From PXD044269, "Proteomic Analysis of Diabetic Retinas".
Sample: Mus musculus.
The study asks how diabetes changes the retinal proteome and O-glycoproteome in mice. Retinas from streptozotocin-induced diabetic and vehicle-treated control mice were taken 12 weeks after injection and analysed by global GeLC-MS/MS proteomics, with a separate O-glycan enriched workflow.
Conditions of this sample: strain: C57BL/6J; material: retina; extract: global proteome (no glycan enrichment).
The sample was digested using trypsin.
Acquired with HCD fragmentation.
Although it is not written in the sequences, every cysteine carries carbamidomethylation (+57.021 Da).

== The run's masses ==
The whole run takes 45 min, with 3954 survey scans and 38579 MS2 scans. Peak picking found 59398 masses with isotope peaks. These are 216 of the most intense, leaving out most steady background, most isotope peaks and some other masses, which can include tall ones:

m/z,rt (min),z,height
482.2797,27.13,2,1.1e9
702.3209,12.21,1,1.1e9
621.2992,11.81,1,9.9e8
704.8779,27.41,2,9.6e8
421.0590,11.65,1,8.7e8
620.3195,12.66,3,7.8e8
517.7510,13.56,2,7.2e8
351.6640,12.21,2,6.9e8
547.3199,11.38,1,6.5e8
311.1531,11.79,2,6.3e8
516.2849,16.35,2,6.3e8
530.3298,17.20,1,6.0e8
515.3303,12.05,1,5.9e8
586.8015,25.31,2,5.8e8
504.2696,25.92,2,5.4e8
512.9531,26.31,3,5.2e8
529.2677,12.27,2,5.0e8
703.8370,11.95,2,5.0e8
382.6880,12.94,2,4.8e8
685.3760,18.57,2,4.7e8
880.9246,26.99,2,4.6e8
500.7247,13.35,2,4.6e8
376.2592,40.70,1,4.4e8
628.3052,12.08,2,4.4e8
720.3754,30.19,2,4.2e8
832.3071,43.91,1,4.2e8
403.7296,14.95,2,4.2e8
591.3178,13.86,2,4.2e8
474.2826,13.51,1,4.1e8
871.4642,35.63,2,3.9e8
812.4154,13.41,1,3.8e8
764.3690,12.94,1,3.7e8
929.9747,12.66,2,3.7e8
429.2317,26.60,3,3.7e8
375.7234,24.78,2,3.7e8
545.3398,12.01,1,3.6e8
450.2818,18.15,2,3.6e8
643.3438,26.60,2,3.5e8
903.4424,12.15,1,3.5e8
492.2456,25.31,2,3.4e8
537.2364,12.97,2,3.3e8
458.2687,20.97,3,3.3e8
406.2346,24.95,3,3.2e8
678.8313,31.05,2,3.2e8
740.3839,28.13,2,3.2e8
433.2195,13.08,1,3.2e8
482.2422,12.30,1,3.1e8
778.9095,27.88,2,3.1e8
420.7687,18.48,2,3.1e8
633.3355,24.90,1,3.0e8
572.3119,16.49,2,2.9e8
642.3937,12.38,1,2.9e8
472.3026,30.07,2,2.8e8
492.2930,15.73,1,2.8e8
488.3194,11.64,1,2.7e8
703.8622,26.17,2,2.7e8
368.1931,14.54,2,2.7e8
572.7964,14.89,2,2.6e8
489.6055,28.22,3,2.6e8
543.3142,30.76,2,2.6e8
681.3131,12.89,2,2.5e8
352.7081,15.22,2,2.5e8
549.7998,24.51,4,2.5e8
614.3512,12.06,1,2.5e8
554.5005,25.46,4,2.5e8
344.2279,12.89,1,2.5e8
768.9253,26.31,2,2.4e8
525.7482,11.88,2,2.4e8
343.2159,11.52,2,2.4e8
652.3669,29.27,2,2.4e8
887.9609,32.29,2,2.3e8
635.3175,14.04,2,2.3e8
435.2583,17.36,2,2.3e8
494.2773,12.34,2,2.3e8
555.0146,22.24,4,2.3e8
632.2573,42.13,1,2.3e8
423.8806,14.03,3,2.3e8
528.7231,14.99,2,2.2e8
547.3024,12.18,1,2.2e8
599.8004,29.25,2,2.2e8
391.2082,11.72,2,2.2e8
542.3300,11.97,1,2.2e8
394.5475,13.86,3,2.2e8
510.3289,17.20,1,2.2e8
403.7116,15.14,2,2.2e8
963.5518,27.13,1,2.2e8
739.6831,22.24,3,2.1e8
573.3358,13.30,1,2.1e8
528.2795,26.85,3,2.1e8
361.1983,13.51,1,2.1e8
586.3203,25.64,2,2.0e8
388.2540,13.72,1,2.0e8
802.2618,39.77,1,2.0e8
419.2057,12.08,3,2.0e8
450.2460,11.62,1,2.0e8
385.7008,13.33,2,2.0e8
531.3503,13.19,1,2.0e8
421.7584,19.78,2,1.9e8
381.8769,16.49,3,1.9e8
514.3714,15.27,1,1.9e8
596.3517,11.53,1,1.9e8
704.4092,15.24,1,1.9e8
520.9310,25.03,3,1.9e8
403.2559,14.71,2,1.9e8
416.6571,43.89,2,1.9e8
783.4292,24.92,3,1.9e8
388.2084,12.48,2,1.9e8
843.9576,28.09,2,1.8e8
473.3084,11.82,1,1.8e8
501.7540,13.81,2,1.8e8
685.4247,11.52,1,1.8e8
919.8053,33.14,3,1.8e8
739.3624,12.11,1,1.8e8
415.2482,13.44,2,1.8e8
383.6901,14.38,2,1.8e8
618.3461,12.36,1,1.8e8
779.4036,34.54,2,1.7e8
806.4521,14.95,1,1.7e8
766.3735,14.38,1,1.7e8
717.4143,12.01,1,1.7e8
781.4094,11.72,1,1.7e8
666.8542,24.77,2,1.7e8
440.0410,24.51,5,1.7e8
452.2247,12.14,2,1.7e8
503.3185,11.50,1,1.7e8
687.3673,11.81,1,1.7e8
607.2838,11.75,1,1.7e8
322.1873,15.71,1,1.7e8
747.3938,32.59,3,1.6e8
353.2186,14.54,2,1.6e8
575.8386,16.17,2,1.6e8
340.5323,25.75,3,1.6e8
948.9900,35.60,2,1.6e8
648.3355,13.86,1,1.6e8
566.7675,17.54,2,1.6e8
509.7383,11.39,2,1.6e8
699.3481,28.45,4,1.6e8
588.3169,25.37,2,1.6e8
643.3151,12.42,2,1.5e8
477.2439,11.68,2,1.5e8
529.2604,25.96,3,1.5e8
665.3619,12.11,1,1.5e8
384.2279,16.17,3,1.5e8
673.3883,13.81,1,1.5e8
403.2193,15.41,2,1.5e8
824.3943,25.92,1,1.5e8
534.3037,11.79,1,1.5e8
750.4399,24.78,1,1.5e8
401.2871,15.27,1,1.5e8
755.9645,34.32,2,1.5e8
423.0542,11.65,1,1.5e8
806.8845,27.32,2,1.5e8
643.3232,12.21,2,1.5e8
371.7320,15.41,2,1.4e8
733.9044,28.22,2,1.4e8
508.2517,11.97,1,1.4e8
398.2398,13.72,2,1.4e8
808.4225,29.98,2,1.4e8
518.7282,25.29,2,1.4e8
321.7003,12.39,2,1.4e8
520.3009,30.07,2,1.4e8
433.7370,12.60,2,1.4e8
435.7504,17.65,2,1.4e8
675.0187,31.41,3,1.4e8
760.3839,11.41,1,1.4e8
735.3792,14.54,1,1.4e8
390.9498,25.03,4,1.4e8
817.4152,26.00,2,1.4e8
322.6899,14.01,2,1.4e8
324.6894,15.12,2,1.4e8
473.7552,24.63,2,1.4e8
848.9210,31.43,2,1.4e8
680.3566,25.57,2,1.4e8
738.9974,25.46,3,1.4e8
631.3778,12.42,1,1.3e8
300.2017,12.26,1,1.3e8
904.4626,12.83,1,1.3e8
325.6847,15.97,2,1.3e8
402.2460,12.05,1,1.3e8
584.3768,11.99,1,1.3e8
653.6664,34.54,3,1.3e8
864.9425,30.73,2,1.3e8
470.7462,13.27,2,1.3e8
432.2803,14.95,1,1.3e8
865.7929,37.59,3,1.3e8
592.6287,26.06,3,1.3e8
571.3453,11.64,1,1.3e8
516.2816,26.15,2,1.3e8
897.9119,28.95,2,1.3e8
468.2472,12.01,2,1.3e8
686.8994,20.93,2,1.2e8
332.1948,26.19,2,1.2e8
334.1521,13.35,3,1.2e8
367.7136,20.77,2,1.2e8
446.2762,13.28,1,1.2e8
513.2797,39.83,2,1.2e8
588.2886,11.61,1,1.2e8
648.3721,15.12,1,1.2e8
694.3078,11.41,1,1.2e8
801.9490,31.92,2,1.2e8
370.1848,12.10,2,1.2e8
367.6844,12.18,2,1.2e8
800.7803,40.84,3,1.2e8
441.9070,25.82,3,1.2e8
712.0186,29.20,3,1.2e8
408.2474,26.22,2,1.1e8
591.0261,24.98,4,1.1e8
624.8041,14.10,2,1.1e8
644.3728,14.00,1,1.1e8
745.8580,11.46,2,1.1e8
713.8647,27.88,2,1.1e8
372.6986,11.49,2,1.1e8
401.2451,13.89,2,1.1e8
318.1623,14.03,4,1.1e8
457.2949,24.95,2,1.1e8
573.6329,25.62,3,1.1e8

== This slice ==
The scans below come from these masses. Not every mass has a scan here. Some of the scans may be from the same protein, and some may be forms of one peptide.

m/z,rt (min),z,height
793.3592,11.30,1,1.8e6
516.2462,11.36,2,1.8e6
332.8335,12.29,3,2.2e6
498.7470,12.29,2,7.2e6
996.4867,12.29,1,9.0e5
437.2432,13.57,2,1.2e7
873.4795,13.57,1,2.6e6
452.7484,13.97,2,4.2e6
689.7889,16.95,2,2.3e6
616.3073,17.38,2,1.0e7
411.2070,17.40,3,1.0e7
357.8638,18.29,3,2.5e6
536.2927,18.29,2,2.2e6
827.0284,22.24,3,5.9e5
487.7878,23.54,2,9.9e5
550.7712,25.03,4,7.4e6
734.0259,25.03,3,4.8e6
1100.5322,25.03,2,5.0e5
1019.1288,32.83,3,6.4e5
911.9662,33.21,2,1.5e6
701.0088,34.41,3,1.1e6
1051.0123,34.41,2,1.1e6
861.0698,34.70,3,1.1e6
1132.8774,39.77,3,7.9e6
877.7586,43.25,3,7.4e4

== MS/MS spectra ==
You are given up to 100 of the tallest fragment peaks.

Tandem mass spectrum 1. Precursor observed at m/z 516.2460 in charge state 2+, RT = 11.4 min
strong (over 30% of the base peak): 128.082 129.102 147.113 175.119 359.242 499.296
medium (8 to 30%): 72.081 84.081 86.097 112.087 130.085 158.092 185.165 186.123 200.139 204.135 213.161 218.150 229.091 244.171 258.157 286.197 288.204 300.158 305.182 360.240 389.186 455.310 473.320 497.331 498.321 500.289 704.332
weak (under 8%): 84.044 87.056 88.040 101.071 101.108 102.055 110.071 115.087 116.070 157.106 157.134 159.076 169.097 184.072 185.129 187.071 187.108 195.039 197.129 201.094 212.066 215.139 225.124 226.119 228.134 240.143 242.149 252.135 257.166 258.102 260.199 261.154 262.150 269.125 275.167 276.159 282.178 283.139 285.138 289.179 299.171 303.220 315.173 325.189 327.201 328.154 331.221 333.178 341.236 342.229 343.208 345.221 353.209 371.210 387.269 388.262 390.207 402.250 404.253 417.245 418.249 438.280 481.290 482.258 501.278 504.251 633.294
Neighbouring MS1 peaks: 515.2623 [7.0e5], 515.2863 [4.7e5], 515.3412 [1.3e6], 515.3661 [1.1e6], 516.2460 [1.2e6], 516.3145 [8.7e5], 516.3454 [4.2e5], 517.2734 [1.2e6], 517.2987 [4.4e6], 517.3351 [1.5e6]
What each peak is: 175.119 -> y1 | 229.091 -> b2 | 158.092 -> y1-NH3 | 72.081 -> V immonium | 704.332 -> y6 | 112.087 -> R-NH3 immonium | 212.066 -> b2-NH3 | 101.071 -> Q immonium | 157.106 -> y1-H2O | 633.294 -> y5 | 87.056 -> a1 | 504.251 -> y4 | 84.044 -> E-H2O immonium | 390.207 -> y3 | 262.150 -> y2 | 102.055 -> E immonium
Rank 1: NNVAENQSR (0.99)

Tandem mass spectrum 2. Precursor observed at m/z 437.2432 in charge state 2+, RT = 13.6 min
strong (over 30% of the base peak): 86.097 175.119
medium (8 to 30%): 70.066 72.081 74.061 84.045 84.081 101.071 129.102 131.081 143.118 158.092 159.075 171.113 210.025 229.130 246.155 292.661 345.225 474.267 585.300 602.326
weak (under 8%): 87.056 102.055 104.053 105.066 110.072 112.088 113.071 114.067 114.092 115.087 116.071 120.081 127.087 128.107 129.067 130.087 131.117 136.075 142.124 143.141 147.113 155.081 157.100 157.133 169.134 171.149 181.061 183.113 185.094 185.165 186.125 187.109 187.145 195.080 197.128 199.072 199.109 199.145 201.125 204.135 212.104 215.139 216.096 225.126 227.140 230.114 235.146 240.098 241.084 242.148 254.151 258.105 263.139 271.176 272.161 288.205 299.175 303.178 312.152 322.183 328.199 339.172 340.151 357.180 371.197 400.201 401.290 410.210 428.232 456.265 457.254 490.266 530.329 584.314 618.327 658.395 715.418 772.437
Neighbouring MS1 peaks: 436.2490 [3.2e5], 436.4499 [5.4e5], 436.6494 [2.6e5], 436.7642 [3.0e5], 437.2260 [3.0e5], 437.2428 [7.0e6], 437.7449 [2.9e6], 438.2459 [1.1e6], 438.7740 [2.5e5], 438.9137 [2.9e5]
What each peak is: 86.097 -> L/I immonium | 175.119 -> y1 | 474.267 -> y4 | 72.081 -> V immonium | 159.075 -> b2 | 602.326 -> y5 | 74.061 -> a1 | 345.225 -> y3 | 143.118 -> internal GL-CO | 246.155 -> y2 | 131.081 -> a2 | 292.661 -> y5-H2O^2 | 84.045 -> E-H2O immonium | 585.300 -> y5-NH3 | 101.071 -> Q immonium | 158.092 -> y1-NH3 | 229.130 -> y2-NH3 | 171.113 -> internal GL | 242.148 -> internal LQ | 272.161 -> b3 | 254.151 -> b3-H2O | 112.088 -> R-NH3 immonium | 584.314 -> y5-H2O | 102.055 -> E immonium | 357.180 -> internal QEV | 715.418 -> y6 | 328.199 -> y3-NH3 | 428.232 -> precursor-H2O^2 | 772.437 -> y7
Rank 1: TGLQEVAR (0.99)

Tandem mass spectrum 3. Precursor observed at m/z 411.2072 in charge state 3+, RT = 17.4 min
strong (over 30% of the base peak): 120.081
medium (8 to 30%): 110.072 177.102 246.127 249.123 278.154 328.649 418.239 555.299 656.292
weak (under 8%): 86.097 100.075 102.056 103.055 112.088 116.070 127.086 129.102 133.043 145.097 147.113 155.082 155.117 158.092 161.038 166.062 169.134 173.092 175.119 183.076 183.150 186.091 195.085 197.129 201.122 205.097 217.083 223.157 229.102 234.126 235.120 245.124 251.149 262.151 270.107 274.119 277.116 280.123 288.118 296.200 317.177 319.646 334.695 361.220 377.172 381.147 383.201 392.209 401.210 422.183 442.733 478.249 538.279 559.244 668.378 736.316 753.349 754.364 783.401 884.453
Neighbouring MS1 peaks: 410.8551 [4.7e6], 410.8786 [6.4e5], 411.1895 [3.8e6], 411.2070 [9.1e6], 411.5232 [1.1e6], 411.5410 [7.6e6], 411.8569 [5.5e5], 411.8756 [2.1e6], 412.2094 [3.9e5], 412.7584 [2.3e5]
What each peak is: 120.081 -> F immonium | 418.239 -> y4 | 110.072 -> H immonium | 278.154 -> y5^2 | 555.299 -> y5 | 249.123 -> a2 | 175.119 -> y1 | 86.097 -> L/I immonium | 270.107 -> internal ATD-H2O | 155.082 -> internal AT-H2O | 173.092 -> internal AT | 668.378 -> y6 | 262.151 -> y2 | 783.401 -> y7 | 102.056 -> E immonium | 288.118 -> internal ATD | 251.149 -> internal LH | 245.124 -> y2-NH3 | 277.116 -> b2 | 361.220 -> y3 | 334.695 -> y6^2 | 158.092 -> y1-NH3 | 442.733 -> y8^2 | 217.083 -> internal TD | 145.097 -> internal AT-CO | 884.453 -> y8 | 538.279 -> y5-NH3 | 478.249 -> y9^2 | 392.209 -> y7^2 | 195.085 -> internal HG | 223.157 -> internal LH-CO | 383.201 -> y7-H2O^2 | 401.210 -> y4-NH3 | 112.088 -> R-NH3 immonium
Rank 1: FEATDLHGVSR (0.99)

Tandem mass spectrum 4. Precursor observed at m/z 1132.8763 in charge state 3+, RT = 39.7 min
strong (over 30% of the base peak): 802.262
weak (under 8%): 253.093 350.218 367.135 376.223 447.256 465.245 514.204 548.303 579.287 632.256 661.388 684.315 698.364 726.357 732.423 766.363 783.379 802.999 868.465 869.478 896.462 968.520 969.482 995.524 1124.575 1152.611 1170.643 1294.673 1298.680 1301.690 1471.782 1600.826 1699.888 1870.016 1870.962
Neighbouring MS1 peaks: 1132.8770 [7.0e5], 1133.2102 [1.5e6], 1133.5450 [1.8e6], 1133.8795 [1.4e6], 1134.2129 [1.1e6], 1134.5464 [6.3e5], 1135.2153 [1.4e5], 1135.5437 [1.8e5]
What each peak is: 1152.611 -> y10
Rank 1: LGEEDEQGWCRGRLDSGQLGLYPANYVEAI isolated at M+1 (0.55)

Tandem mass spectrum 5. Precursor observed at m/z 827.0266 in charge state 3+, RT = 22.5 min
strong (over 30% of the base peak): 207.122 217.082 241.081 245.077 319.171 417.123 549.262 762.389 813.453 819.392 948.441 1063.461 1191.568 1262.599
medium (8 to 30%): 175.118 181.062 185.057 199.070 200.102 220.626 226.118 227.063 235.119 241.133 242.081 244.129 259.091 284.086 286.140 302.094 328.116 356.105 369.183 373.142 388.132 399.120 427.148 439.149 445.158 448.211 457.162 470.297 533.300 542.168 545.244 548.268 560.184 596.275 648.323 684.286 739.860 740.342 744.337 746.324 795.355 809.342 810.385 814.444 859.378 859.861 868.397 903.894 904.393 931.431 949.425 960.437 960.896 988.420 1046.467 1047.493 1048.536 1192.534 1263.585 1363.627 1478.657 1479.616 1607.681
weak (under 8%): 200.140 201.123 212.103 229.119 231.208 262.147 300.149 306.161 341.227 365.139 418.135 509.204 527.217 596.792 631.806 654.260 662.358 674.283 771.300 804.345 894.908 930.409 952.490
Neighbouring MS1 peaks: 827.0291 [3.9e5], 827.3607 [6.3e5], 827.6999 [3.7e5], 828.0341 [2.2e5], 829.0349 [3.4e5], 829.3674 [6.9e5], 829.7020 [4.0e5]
What each peak is: 245.077 -> internal DE | 1063.461 -> y10 | 241.081 -> b2-H2O | 948.441 -> y9 | 819.392 -> y8 | 549.262 -> y5 | 417.123 -> internal DEGD | 319.171 -> y3 | 762.389 -> y7 | 1191.568 -> y11 | 217.082 -> internal DT | 1262.599 -> y12 | 388.132 -> b3 | 175.118 -> y1 | 904.393 -> y17^2+i | 1363.627 -> y13 | 560.184 -> b5 | 1478.657 -> y14 | 648.323 -> y6 | 859.861 -> y16-NH3^2 | 286.140 -> internal GDL | 859.378 -> y16-H2O^2 | 903.894 -> y17^2 | 448.211 -> y4 | 596.275 -> y11^2 | 200.102 -> internal AQ | 244.129 -> internal KD | 427.148 -> b4-H2O | 960.437 -> y18^2 | 1046.467 -> y20^2 | 259.091 -> b2 | 199.070 -> internal DT-H2O | 542.168 -> b5-H2O | 795.355 -> y15-H2O^2 | 445.158 -> b4 | 868.397 -> y16^2 | 930.409 -> y9-H2O | 201.123 -> internal VT | 804.345 -> y15^2 | 229.119 -> internal DL | 200.140 -> internal AK | 894.908 -> y17-H2O^2 | 631.806 -> y12^2 | 262.147 -> y2
Rank 1: [+42.0106]-TDEGDLAQEDTAKDEGNVTEGSR (0.99)

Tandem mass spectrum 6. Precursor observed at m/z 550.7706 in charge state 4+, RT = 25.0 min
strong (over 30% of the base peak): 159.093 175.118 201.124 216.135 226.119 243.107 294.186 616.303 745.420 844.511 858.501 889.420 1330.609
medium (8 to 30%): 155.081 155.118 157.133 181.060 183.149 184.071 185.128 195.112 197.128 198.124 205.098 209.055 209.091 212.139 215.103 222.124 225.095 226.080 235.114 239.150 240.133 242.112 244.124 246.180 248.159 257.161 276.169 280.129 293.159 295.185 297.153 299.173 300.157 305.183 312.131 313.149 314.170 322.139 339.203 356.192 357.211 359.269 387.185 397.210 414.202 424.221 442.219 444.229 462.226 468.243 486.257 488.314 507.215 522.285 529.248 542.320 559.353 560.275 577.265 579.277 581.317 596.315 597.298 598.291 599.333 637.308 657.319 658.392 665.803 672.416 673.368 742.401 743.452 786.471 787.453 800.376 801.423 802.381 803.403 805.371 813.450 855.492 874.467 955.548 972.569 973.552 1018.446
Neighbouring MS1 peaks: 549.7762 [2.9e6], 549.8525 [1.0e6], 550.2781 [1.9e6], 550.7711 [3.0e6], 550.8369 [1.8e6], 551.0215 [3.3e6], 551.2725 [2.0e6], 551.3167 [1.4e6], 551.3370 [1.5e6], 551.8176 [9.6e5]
What each peak is: 616.303 -> y6 | 159.093 -> W immonium | 243.107 -> b2 | 1330.609 -> y13 | 201.124 -> y2-NH3 | 889.420 -> y8 | 226.080 -> b2-NH3 | 802.381 -> y7 | 305.183 -> y3 | 225.095 -> b2-H2O | 665.803 -> y13^2 | 598.291 -> y6-H2O | 356.192 -> b3 | 313.149 -> internal PGSA | 1018.446 -> y9 | 242.112 -> internal PGS | 387.185 -> internal ADLS | 312.131 -> internal SSH
Rank 1: NQIADLSKPGSAESWSSHSAK (0.90)

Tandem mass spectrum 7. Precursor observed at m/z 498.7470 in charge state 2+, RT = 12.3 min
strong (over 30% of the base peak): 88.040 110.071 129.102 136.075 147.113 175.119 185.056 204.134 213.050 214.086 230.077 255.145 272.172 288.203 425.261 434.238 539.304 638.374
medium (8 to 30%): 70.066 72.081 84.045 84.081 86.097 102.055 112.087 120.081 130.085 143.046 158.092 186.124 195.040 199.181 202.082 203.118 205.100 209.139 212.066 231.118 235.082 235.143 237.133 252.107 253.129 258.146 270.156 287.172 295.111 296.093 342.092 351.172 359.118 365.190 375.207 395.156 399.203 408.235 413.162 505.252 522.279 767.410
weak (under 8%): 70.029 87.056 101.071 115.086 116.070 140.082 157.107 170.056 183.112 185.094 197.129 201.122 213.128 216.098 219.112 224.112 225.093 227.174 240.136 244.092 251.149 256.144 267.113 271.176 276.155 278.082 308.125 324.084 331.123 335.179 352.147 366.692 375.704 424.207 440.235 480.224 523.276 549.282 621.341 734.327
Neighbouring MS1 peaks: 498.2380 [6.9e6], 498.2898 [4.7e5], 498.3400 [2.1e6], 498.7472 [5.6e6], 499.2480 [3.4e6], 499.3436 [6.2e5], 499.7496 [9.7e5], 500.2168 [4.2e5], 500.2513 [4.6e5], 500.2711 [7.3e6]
What each peak is: 175.119 -> y1 | 539.304 -> y4 | 230.077 -> b2 | 110.071 -> H immonium | 88.040 -> a1 | 638.374 -> y5 | 425.261 -> y3 | 288.203 -> y2 | 213.050 -> b2-NH3 | 102.055 -> E immonium | 72.081 -> V immonium | 359.118 -> b3 | 212.066 -> b2-H2O | 522.279 -> y4-NH3 | 342.092 -> b3-NH3 | 202.082 -> a2 | 86.097 -> L/I immonium | 767.410 -> y6 | 158.092 -> y1-NH3 | 375.207 -> y6-H2O^2 | 84.045 -> E-H2O immonium | 365.190 -> internal NHI | 270.156 -> y4^2 | 408.235 -> y3-NH3 | 112.087 -> R-NH3 immonium | 87.056 -> N immonium | 271.176 -> y2-NH3 | 621.341 -> y5-NH3 | 375.704 -> y6-NH3^2 | 157.107 -> y1-H2O | 331.123 -> a3
Rank 1: DNEVNHIR (0.99)

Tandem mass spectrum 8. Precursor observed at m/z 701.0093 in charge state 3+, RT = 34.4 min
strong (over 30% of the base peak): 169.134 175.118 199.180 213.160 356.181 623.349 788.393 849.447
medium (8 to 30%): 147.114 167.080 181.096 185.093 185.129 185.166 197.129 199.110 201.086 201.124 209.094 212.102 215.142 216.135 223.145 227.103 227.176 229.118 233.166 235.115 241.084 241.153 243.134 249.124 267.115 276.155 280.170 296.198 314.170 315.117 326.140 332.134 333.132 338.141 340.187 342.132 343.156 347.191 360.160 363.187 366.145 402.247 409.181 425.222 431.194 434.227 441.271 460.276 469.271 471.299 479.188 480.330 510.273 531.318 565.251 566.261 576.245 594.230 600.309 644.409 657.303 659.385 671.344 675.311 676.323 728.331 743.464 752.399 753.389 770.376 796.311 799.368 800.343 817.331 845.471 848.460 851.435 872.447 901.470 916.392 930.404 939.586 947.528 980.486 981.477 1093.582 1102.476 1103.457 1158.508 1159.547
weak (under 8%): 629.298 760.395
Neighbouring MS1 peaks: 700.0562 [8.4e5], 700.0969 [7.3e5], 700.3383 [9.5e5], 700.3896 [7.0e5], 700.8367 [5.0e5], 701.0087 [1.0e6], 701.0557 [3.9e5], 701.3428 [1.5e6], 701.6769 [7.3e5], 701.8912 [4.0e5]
What each peak is: 849.447 -> y7 | 623.349 -> y5 | 175.118 -> y1 | 510.273 -> y4 | 980.486 -> y8 | 752.399 -> y6 | 1093.582 -> y9 | 425.222 -> y7^2 | 594.230 -> b5 | 315.117 -> b3-H2O
Rank 1: ATCFNSDIVLMPELSTFR (0.90)
Probable second peptide in the scan: HPDEPVLLEEPVVLALAEK (3+), giving 147.114 -> y1 | 276.155 -> y2 | 347.191 -> y3 | 460.276 -> y4 | 479.188 -> b4 | 576.245 -> b5 | 675.311 -> b6 | 743.464 -> y7 | 788.393 -> b7 | 939.586 -> y9

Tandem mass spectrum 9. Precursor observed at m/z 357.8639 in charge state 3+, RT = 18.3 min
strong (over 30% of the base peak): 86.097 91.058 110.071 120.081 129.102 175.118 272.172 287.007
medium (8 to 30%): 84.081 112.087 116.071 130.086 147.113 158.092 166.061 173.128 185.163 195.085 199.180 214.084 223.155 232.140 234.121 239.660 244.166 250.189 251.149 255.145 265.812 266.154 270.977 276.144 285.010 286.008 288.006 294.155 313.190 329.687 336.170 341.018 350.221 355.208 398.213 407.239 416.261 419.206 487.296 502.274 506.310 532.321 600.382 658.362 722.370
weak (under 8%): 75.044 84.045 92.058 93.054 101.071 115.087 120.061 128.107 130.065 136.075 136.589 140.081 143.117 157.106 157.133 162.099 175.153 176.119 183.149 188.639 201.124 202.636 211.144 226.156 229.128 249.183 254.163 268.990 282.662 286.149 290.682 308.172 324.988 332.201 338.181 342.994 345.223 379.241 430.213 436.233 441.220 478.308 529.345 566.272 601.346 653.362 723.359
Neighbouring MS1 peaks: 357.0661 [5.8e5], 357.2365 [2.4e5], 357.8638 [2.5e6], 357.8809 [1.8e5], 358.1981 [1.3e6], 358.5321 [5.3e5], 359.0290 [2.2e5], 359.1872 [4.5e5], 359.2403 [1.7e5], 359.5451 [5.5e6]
What each peak is: 175.118 -> y1 | 86.097 -> L/I immonium | 120.081 -> F immonium | 272.172 -> y2 | 110.071 -> H immonium | 658.362 -> y6-CH4SO | 398.213 -> y7-CH4SO^2 | 255.145 -> y2-NH3 | 407.239 -> b4 | 185.163 -> a2 | 158.092 -> y1-NH3 | 355.208 -> y3-CH4SO | 502.274 -> y4-CH4SO | 294.155 -> internal HGV | 506.310 -> b5 | 350.221 -> b3 | 419.206 -> y3 | 722.370 -> y6 | 112.087 -> R-NH3 immonium | 176.119 -> y1+i | 430.213 -> y7^2 | 308.172 -> internal IHG | 601.346 -> y5-CH4SO | 441.220 -> internal HGVF | 566.272 -> y4 | 136.589 -> y2^2 | 157.106 -> y1-H2O | 254.163 -> y2-H2O
Rank 1: VIHGVFM[+15.9949]PR (0.99)

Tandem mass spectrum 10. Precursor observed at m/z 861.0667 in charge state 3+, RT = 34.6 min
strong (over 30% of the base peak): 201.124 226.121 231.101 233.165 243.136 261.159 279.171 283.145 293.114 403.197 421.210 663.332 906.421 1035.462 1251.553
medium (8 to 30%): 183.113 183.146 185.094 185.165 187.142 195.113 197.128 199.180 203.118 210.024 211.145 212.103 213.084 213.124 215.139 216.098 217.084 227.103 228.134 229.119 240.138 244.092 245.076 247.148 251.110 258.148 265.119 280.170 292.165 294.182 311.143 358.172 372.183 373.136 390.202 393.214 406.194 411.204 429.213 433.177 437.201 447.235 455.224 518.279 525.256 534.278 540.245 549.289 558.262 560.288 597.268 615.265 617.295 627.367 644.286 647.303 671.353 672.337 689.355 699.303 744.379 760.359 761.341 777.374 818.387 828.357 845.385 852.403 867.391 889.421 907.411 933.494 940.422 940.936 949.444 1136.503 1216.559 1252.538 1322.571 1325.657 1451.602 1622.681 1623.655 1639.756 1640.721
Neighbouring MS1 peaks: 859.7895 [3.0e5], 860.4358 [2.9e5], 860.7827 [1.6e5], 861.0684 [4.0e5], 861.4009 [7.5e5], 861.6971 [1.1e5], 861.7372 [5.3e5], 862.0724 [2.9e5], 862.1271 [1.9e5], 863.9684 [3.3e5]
What each peak is: 279.171 -> y2 | 663.332 -> b5 | 1251.553 -> b10 | 1035.462 -> b8 | 403.197 -> b3-H2O | 421.210 -> b3 | 906.421 -> b7 | 261.159 -> y2-H2O | 777.374 -> b6 | 406.194 -> internal YEL | 390.202 -> internal FLE | 1622.681 -> b14 | 373.136 -> internal ENE | 1451.602 -> b12 | 760.359 -> b6-NH3 | 940.422 -> b16-H2O^2 | 1322.571 -> b11 | 1136.503 -> b9 | 1216.559 -> b20-H2O^2 | 949.444 -> b16^2 | 292.165 -> b2 | 447.235 -> internal GNKF | 393.214 -> a3 | 867.391 -> b15-NH3^2
Rank 1: KYELENEETDAEGNKFLEYFI (0.90)

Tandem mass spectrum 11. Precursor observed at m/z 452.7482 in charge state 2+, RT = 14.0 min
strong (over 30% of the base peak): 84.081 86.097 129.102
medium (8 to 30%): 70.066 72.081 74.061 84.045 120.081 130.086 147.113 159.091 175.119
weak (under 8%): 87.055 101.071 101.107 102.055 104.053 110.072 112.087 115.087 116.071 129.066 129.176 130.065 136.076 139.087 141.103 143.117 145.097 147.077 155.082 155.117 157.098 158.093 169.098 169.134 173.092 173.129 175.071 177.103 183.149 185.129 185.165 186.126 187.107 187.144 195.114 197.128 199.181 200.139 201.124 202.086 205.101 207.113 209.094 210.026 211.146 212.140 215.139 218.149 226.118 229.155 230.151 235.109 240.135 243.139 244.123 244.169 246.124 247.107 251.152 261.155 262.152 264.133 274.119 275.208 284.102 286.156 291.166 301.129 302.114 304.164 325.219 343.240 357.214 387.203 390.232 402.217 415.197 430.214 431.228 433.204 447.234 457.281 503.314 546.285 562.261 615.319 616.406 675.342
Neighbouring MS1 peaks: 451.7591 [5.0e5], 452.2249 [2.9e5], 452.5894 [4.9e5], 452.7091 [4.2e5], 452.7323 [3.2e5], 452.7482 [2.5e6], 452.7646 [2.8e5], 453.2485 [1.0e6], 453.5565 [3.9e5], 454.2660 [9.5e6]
What each peak is: 129.102 -> y1-H2O | 84.081 -> K-NH3 immonium | 86.097 -> L/I immonium | 147.113 -> y1 | 130.086 -> y1-NH3 | 159.091 -> W immonium | 74.061 -> a1 | 261.155 -> y2 | 230.151 -> b2 | 447.234 -> y3 | 675.342 -> y5 | 562.261 -> y4 | 101.107 -> K immonium | 212.140 -> b2-H2O | 430.214 -> y3-NH3 | 343.240 -> b3 | 357.214 -> internal KID | 87.055 -> N immonium | 415.197 -> internal IDW | 325.219 -> b3-H2O | 402.217 -> y6^2
Rank 1: TKIDWNK (0.99)

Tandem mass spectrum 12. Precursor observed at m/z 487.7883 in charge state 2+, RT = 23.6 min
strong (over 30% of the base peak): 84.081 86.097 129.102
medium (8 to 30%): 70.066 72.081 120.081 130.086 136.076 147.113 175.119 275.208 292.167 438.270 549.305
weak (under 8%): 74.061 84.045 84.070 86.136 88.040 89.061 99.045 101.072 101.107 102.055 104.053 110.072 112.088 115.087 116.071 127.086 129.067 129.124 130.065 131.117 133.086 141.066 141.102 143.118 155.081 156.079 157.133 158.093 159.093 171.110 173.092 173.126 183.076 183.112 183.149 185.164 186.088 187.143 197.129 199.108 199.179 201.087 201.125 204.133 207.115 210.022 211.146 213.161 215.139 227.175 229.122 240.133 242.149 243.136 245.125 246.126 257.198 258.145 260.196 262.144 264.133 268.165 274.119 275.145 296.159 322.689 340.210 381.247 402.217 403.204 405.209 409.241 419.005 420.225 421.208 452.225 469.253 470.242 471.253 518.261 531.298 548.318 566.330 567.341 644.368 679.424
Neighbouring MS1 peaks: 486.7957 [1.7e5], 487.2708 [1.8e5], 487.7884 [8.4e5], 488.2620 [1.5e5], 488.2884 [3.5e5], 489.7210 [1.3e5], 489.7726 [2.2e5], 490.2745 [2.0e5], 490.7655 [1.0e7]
What each peak is: 86.097 -> L/I immonium | 129.102 -> y1-H2O | 84.081 -> K-NH3 immonium | 147.113 -> y1 | 130.086 -> y1-NH3 | 136.076 -> Y immonium | 275.208 -> y2 | 549.305 -> y4-NH3 | 438.270 -> y3 | 292.167 -> internal YK | 242.149 -> internal LQ | 566.330 -> y4 | 84.045 -> a1 | 199.179 -> internal LL-CO | 548.318 -> y4-H2O | 101.072 -> Q immonium | 155.081 -> a2 | 296.159 -> b3 | 227.175 -> internal LL | 381.247 -> a4 | 409.241 -> b4 | 268.165 -> a3 | 183.076 -> b2 | 340.210 -> y5^2 | 257.198 -> y2-H2O | 101.107 -> K immonium | 420.225 -> internal QYK
Rank 1: [-17.0265]-QALLQYKK (0.99)

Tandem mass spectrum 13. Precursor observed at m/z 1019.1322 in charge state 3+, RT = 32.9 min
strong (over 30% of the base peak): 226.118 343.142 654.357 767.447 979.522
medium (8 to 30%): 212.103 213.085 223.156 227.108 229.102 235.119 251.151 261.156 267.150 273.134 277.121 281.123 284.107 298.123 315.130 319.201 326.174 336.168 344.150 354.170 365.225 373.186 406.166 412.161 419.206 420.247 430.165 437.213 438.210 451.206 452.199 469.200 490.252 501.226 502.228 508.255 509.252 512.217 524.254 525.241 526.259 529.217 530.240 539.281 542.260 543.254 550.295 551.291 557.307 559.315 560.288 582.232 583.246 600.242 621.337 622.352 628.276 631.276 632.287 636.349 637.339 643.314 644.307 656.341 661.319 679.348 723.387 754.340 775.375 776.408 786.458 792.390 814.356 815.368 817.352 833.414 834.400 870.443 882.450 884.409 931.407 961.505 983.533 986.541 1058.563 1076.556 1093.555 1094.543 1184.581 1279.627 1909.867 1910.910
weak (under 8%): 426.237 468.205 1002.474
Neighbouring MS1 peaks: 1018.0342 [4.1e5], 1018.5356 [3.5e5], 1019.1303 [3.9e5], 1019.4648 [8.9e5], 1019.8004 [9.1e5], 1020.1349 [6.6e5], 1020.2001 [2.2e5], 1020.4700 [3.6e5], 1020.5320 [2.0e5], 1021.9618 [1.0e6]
What each peak is: 654.357 -> y6 | 979.522 -> y9 | 343.142 -> internal PMN | 767.447 -> y7 | 502.228 -> internal PQFE | 437.213 -> internal PHTT | 420.247 -> y4 | 1093.555 -> y10 | 373.186 -> internal PQF | 636.349 -> y6-H2O | 508.255 -> internal PHTTA | 631.276 -> internal PQFEE | 212.103 -> internal GPG | 469.200 -> b6-H2O | 557.307 -> y5 | 961.505 -> y9-H2O | 600.242 -> b7-H2O | 817.352 -> internal PQFEEW | 315.130 -> b4-H2O | 1279.627 -> y11 | 336.168 -> internal PHT | 326.174 -> internal PDL | 1076.556 -> y10-NH3 | 754.340 -> internal PMNWPQ | 882.450 -> y8 | 637.339 -> y6-NH3 | 834.400 -> y14-NH3^2 | 319.201 -> y3
Rank 1: STSGPGMPMNWPQFEEWNPDLPHTTAK (0.90)

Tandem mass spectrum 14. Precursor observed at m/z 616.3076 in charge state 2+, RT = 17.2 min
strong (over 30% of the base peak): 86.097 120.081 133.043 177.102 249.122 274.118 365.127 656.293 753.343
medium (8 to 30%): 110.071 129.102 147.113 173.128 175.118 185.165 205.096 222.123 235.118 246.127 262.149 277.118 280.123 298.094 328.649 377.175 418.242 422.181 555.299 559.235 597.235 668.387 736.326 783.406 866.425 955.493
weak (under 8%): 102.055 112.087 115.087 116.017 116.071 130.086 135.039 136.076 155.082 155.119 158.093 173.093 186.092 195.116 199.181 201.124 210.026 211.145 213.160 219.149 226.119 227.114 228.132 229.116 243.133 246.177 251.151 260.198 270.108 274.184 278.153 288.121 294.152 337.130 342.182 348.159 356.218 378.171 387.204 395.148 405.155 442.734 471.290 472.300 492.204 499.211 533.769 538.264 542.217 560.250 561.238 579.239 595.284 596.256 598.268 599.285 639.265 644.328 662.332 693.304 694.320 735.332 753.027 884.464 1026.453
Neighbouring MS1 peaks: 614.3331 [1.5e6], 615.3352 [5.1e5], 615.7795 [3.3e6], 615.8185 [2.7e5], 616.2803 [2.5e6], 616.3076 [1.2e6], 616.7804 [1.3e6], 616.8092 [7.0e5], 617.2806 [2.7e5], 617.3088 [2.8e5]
The same neutral mass as scan 3, in a different charge state and at about the same time. The peaks in common include that scan's y2, y4, y5, y5^2, y6, y7, y8 and y8^2.
What each peak is: 120.081 -> F immonium | 249.122 -> a2 | 86.097 -> L/I immonium | 175.118 -> y1 | 277.118 -> b2 | 418.242 -> y4 | 110.071 -> H immonium | 668.387 -> y6 | 555.299 -> y5 | 955.493 -> y9 | 262.149 -> y2 | 783.406 -> y7 | 884.464 -> y8 | 278.153 -> y5^2 | 102.055 -> E immonium | 538.264 -> y5-NH3 | 270.108 -> internal ATD-H2O | 112.087 -> R-NH3 immonium | 158.093 -> y1-NH3 | 288.121 -> internal ATD | 348.159 -> b3 | 442.734 -> y8^2 | 533.769 -> y10-H2O^2
Rank 1: FEATDLHGVSR (0.99)
Probable second peptide in the scan: GFCLPPHCSR (2+), giving 205.096 -> b2 | 365.127 -> b3 | 422.181 -> y3 | 656.293 -> y5 | 753.343 -> y6 | 866.425 -> y7 | 1026.453 -> y8

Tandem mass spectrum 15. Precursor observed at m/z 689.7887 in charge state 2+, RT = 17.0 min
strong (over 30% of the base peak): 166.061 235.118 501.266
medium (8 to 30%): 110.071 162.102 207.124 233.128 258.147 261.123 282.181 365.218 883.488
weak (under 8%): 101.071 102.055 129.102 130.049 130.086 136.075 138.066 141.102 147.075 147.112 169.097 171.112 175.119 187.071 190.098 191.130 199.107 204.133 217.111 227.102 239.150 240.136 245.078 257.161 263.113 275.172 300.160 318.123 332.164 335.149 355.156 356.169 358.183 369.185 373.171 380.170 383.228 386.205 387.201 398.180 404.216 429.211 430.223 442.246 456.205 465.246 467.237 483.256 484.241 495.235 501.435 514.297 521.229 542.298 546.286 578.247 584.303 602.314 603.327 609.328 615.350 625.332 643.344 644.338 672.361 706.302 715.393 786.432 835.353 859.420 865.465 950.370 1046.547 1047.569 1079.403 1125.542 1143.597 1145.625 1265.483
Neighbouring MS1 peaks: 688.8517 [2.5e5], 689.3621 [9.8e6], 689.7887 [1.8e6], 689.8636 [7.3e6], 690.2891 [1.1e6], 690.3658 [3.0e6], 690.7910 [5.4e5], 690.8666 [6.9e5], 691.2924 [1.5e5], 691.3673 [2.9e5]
What each peak is: 578.247 -> y4 | 171.112 -> b2 | 102.055 -> E immonium | 175.119 -> y1 | 950.370 -> y7 | 835.353 -> y6 | 706.302 -> y5 | 1079.403 -> y8 | 335.149 -> y2 | 101.071 -> Q immonium | 1265.483 -> y10 | 300.160 -> b3 | 318.123 -> y2-NH3 | 521.229 -> y3
Rank 1: LGEEDEQGWCR (0.90)
Probable second peptide in the scan: PHPYPALTPEQK (2+), giving 147.112 -> y1 | 235.118 -> b2 | 275.172 -> y2 | 404.216 -> y3 | 495.235 -> b4 | 501.266 -> y4 | 602.314 -> y5 | 715.393 -> y6 | 786.432 -> y7 | 883.488 -> y8 | 1046.547 -> y9 | 1143.597 -> y10

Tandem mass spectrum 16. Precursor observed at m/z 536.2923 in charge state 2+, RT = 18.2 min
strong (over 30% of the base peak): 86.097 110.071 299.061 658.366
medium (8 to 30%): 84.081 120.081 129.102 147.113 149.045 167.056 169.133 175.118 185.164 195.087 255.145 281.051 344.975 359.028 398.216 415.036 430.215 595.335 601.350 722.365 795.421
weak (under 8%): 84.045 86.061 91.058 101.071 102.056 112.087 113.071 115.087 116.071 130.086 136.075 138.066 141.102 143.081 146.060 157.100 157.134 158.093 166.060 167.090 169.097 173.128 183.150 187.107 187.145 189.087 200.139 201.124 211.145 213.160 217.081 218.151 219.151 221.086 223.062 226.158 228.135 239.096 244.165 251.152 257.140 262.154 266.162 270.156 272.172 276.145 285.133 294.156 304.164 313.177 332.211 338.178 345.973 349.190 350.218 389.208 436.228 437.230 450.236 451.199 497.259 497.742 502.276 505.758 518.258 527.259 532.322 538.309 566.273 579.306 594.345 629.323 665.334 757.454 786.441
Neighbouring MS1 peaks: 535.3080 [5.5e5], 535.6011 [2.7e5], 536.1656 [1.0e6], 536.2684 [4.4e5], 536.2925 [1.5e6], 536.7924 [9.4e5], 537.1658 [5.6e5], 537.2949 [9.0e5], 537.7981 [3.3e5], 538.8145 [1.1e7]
The same neutral mass as scan 9, at another charge and at about the same time. Shared peaks include scan 9's b3, y1, y2, y4, y6 and y7^2.
What each peak is: 110.071 -> H immonium | 86.097 -> L/I immonium | 658.366 -> y6-CH4SO | 185.164 -> a2 | 398.216 -> y7-CH4SO^2 | 175.118 -> y1 | 430.215 -> y7^2 | 722.365 -> y6 | 120.081 -> F immonium | 255.145 -> y2-NH3 | 795.421 -> y7-CH4SO | 350.218 -> b3 | 502.276 -> y4-CH4SO | 213.160 -> b2 | 272.172 -> y2 | 294.156 -> internal HGV | 158.093 -> y1-NH3 | 112.087 -> R-NH3 immonium | 332.211 -> b3-H2O | 566.273 -> y4 | 451.199 -> internal GVFM[+15.9949] | 304.164 -> internal GVF
Rank 1: VIHGVFM[+15.9949]PR (0.99)

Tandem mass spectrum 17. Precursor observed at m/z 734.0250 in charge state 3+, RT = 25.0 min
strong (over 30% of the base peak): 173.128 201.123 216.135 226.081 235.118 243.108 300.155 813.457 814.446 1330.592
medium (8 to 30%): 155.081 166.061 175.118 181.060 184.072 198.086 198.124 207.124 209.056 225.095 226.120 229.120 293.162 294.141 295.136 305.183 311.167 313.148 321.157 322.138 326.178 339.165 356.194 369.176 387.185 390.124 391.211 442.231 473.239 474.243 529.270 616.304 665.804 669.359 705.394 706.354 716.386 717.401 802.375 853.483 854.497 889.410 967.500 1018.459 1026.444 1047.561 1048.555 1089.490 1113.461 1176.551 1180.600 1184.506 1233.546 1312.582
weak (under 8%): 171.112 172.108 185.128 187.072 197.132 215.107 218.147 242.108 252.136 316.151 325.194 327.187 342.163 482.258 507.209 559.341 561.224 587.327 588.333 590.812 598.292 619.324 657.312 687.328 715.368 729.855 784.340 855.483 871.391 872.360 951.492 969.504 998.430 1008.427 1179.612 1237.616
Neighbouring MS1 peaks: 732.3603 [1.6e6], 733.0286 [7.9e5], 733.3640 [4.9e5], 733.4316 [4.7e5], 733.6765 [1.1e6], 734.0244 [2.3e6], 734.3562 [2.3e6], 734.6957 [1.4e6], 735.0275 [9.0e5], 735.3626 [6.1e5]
Same neutral mass as scan 6, at another charge and at about the same time. Recurring here: scan 6's b3, y3, y6, y7, y8, y9, y13 and y13^2.
What each peak is: 243.108 -> b2 | 1330.592 -> y13 | 226.081 -> b2-NH3 | 300.155 -> internal IAD | 201.123 -> y2-NH3 | 356.194 -> b3 | 616.304 -> y6 | 889.410 -> y8 | 1312.582 -> y13-H2O | 305.183 -> y3 | 529.270 -> y5 | 665.804 -> y13^2 | 387.185 -> internal ADLS | 802.375 -> y7 | 225.095 -> b2-H2O | 339.165 -> b3-NH3 | 1233.546 -> y12 | 1176.551 -> y11 | 1018.459 -> y9 | 1089.490 -> y10 | 313.148 -> internal PGSA | 316.151 -> internal DLS | 871.391 -> y8-H2O | 729.855 -> y14^2 | 598.292 -> y6-H2O | 218.147 -> y2
Rank 1: NQIADLSKPGSAESWSSHSAK (0.99)

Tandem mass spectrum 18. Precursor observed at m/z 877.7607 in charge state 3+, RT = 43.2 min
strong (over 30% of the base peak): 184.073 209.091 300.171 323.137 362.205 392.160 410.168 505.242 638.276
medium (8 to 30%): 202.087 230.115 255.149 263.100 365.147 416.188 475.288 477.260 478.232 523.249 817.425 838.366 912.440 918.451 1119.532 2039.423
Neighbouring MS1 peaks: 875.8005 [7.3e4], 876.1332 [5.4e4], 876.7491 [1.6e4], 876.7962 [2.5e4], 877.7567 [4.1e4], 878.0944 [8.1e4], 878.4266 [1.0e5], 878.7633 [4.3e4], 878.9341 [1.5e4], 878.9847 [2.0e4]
What each peak is: 392.160 -> b4-H2O | 362.205 -> y3 | 410.168 -> b4 | 323.137 -> b3 | 300.171 -> internal WL | 505.242 -> b5-H2O | 638.276 -> b6 | 209.091 -> b2 | 817.425 -> y7 | 523.249 -> b5 | 475.288 -> y4 | 230.115 -> internal TQ | 838.366 -> b8-H2O
Rank 1: [-17.0265]-QPNSLDFATQWLEEATNDLLSQK (0.90)

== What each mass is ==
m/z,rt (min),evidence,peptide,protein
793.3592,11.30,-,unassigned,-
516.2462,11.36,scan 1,NNVAENQSR,Fkbp4
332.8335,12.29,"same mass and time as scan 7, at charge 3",DNEVNHIR,Lgsn
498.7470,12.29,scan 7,DNEVNHIR,Lgsn
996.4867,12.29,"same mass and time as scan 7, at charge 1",DNEVNHIR,Lgsn
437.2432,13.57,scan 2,TGLQEVAR,Lgsn
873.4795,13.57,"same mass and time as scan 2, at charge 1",TGLQEVAR,Lgsn
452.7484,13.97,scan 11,TKIDWNK,Capza2 (or a close relative)
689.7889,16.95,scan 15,LGEEDEQGWCR,Pacsin1
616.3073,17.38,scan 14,FEATDLHGVSR,Lgsn
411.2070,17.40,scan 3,FEATDLHGVSR,Lgsn
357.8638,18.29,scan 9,VIHGVFM[+15.9949]PR,Lgsn
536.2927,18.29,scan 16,VIHGVFM[+15.9949]PR,Lgsn
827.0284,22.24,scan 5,[+42.0106]-TDEGDLAQEDTAKDEGNVTEGSR,Lgsn
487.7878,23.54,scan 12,[-17.0265]-QALLQYKK,Fkbp4
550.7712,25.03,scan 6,NQIADLSKPGSAESWSSHSAK,Lgsn
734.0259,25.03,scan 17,NQIADLSKPGSAESWSSHSAK,Lgsn
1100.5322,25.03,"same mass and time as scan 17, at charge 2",NQIADLSKPGSAESWSSHSAK,Lgsn
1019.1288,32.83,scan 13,STSGPGMPMNWPQFEEWNPDLPHTTAK,Pacsin1
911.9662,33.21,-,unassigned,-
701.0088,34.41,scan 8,ATCFNSDIVLMPELSTFR,Lgsn
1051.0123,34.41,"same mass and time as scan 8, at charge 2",ATCFNSDIVLMPELSTFR,Lgsn
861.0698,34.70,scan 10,KYELENEETDAEGNKFLEYFI,Lgsn
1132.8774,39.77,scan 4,LGEEDEQGWCRGRLDSGQLGLYPANYVEAI isolated at M+1 (uncertain),"Pacsin1, if the peptide is right"
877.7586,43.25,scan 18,[-17.0265]-QPNSLDFATQWLEEATNDLLSQK,Tcp11l1

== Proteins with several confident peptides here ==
- Scans 1 and 12: 2 peptides of Peptidyl-prolyl cis-trans isomerase FKBP4 (Fkbp4, P30416). These scans cover residues 288-295 and 445-453 of its 458 residues.
- Scans 2, 3, 5, 6, 7, 8, 9, 10, 14, 16 and 17: 8 peptides of Lengsin (Lgsn, Q8CIX8). These scans cover residues 2-24, 59-79, 144-154, 167-175, 186-211, 341-348 and 543-563 of its 563 residues.
- Scans 13 and 15: 2 peptides of Protein kinase C and casein kinase substrate in neurons protein 1 (Pacsin1, Q61644). These scans cover residues 286-312 and 412-422 of its 441 residues. Scan 4 may belong here too.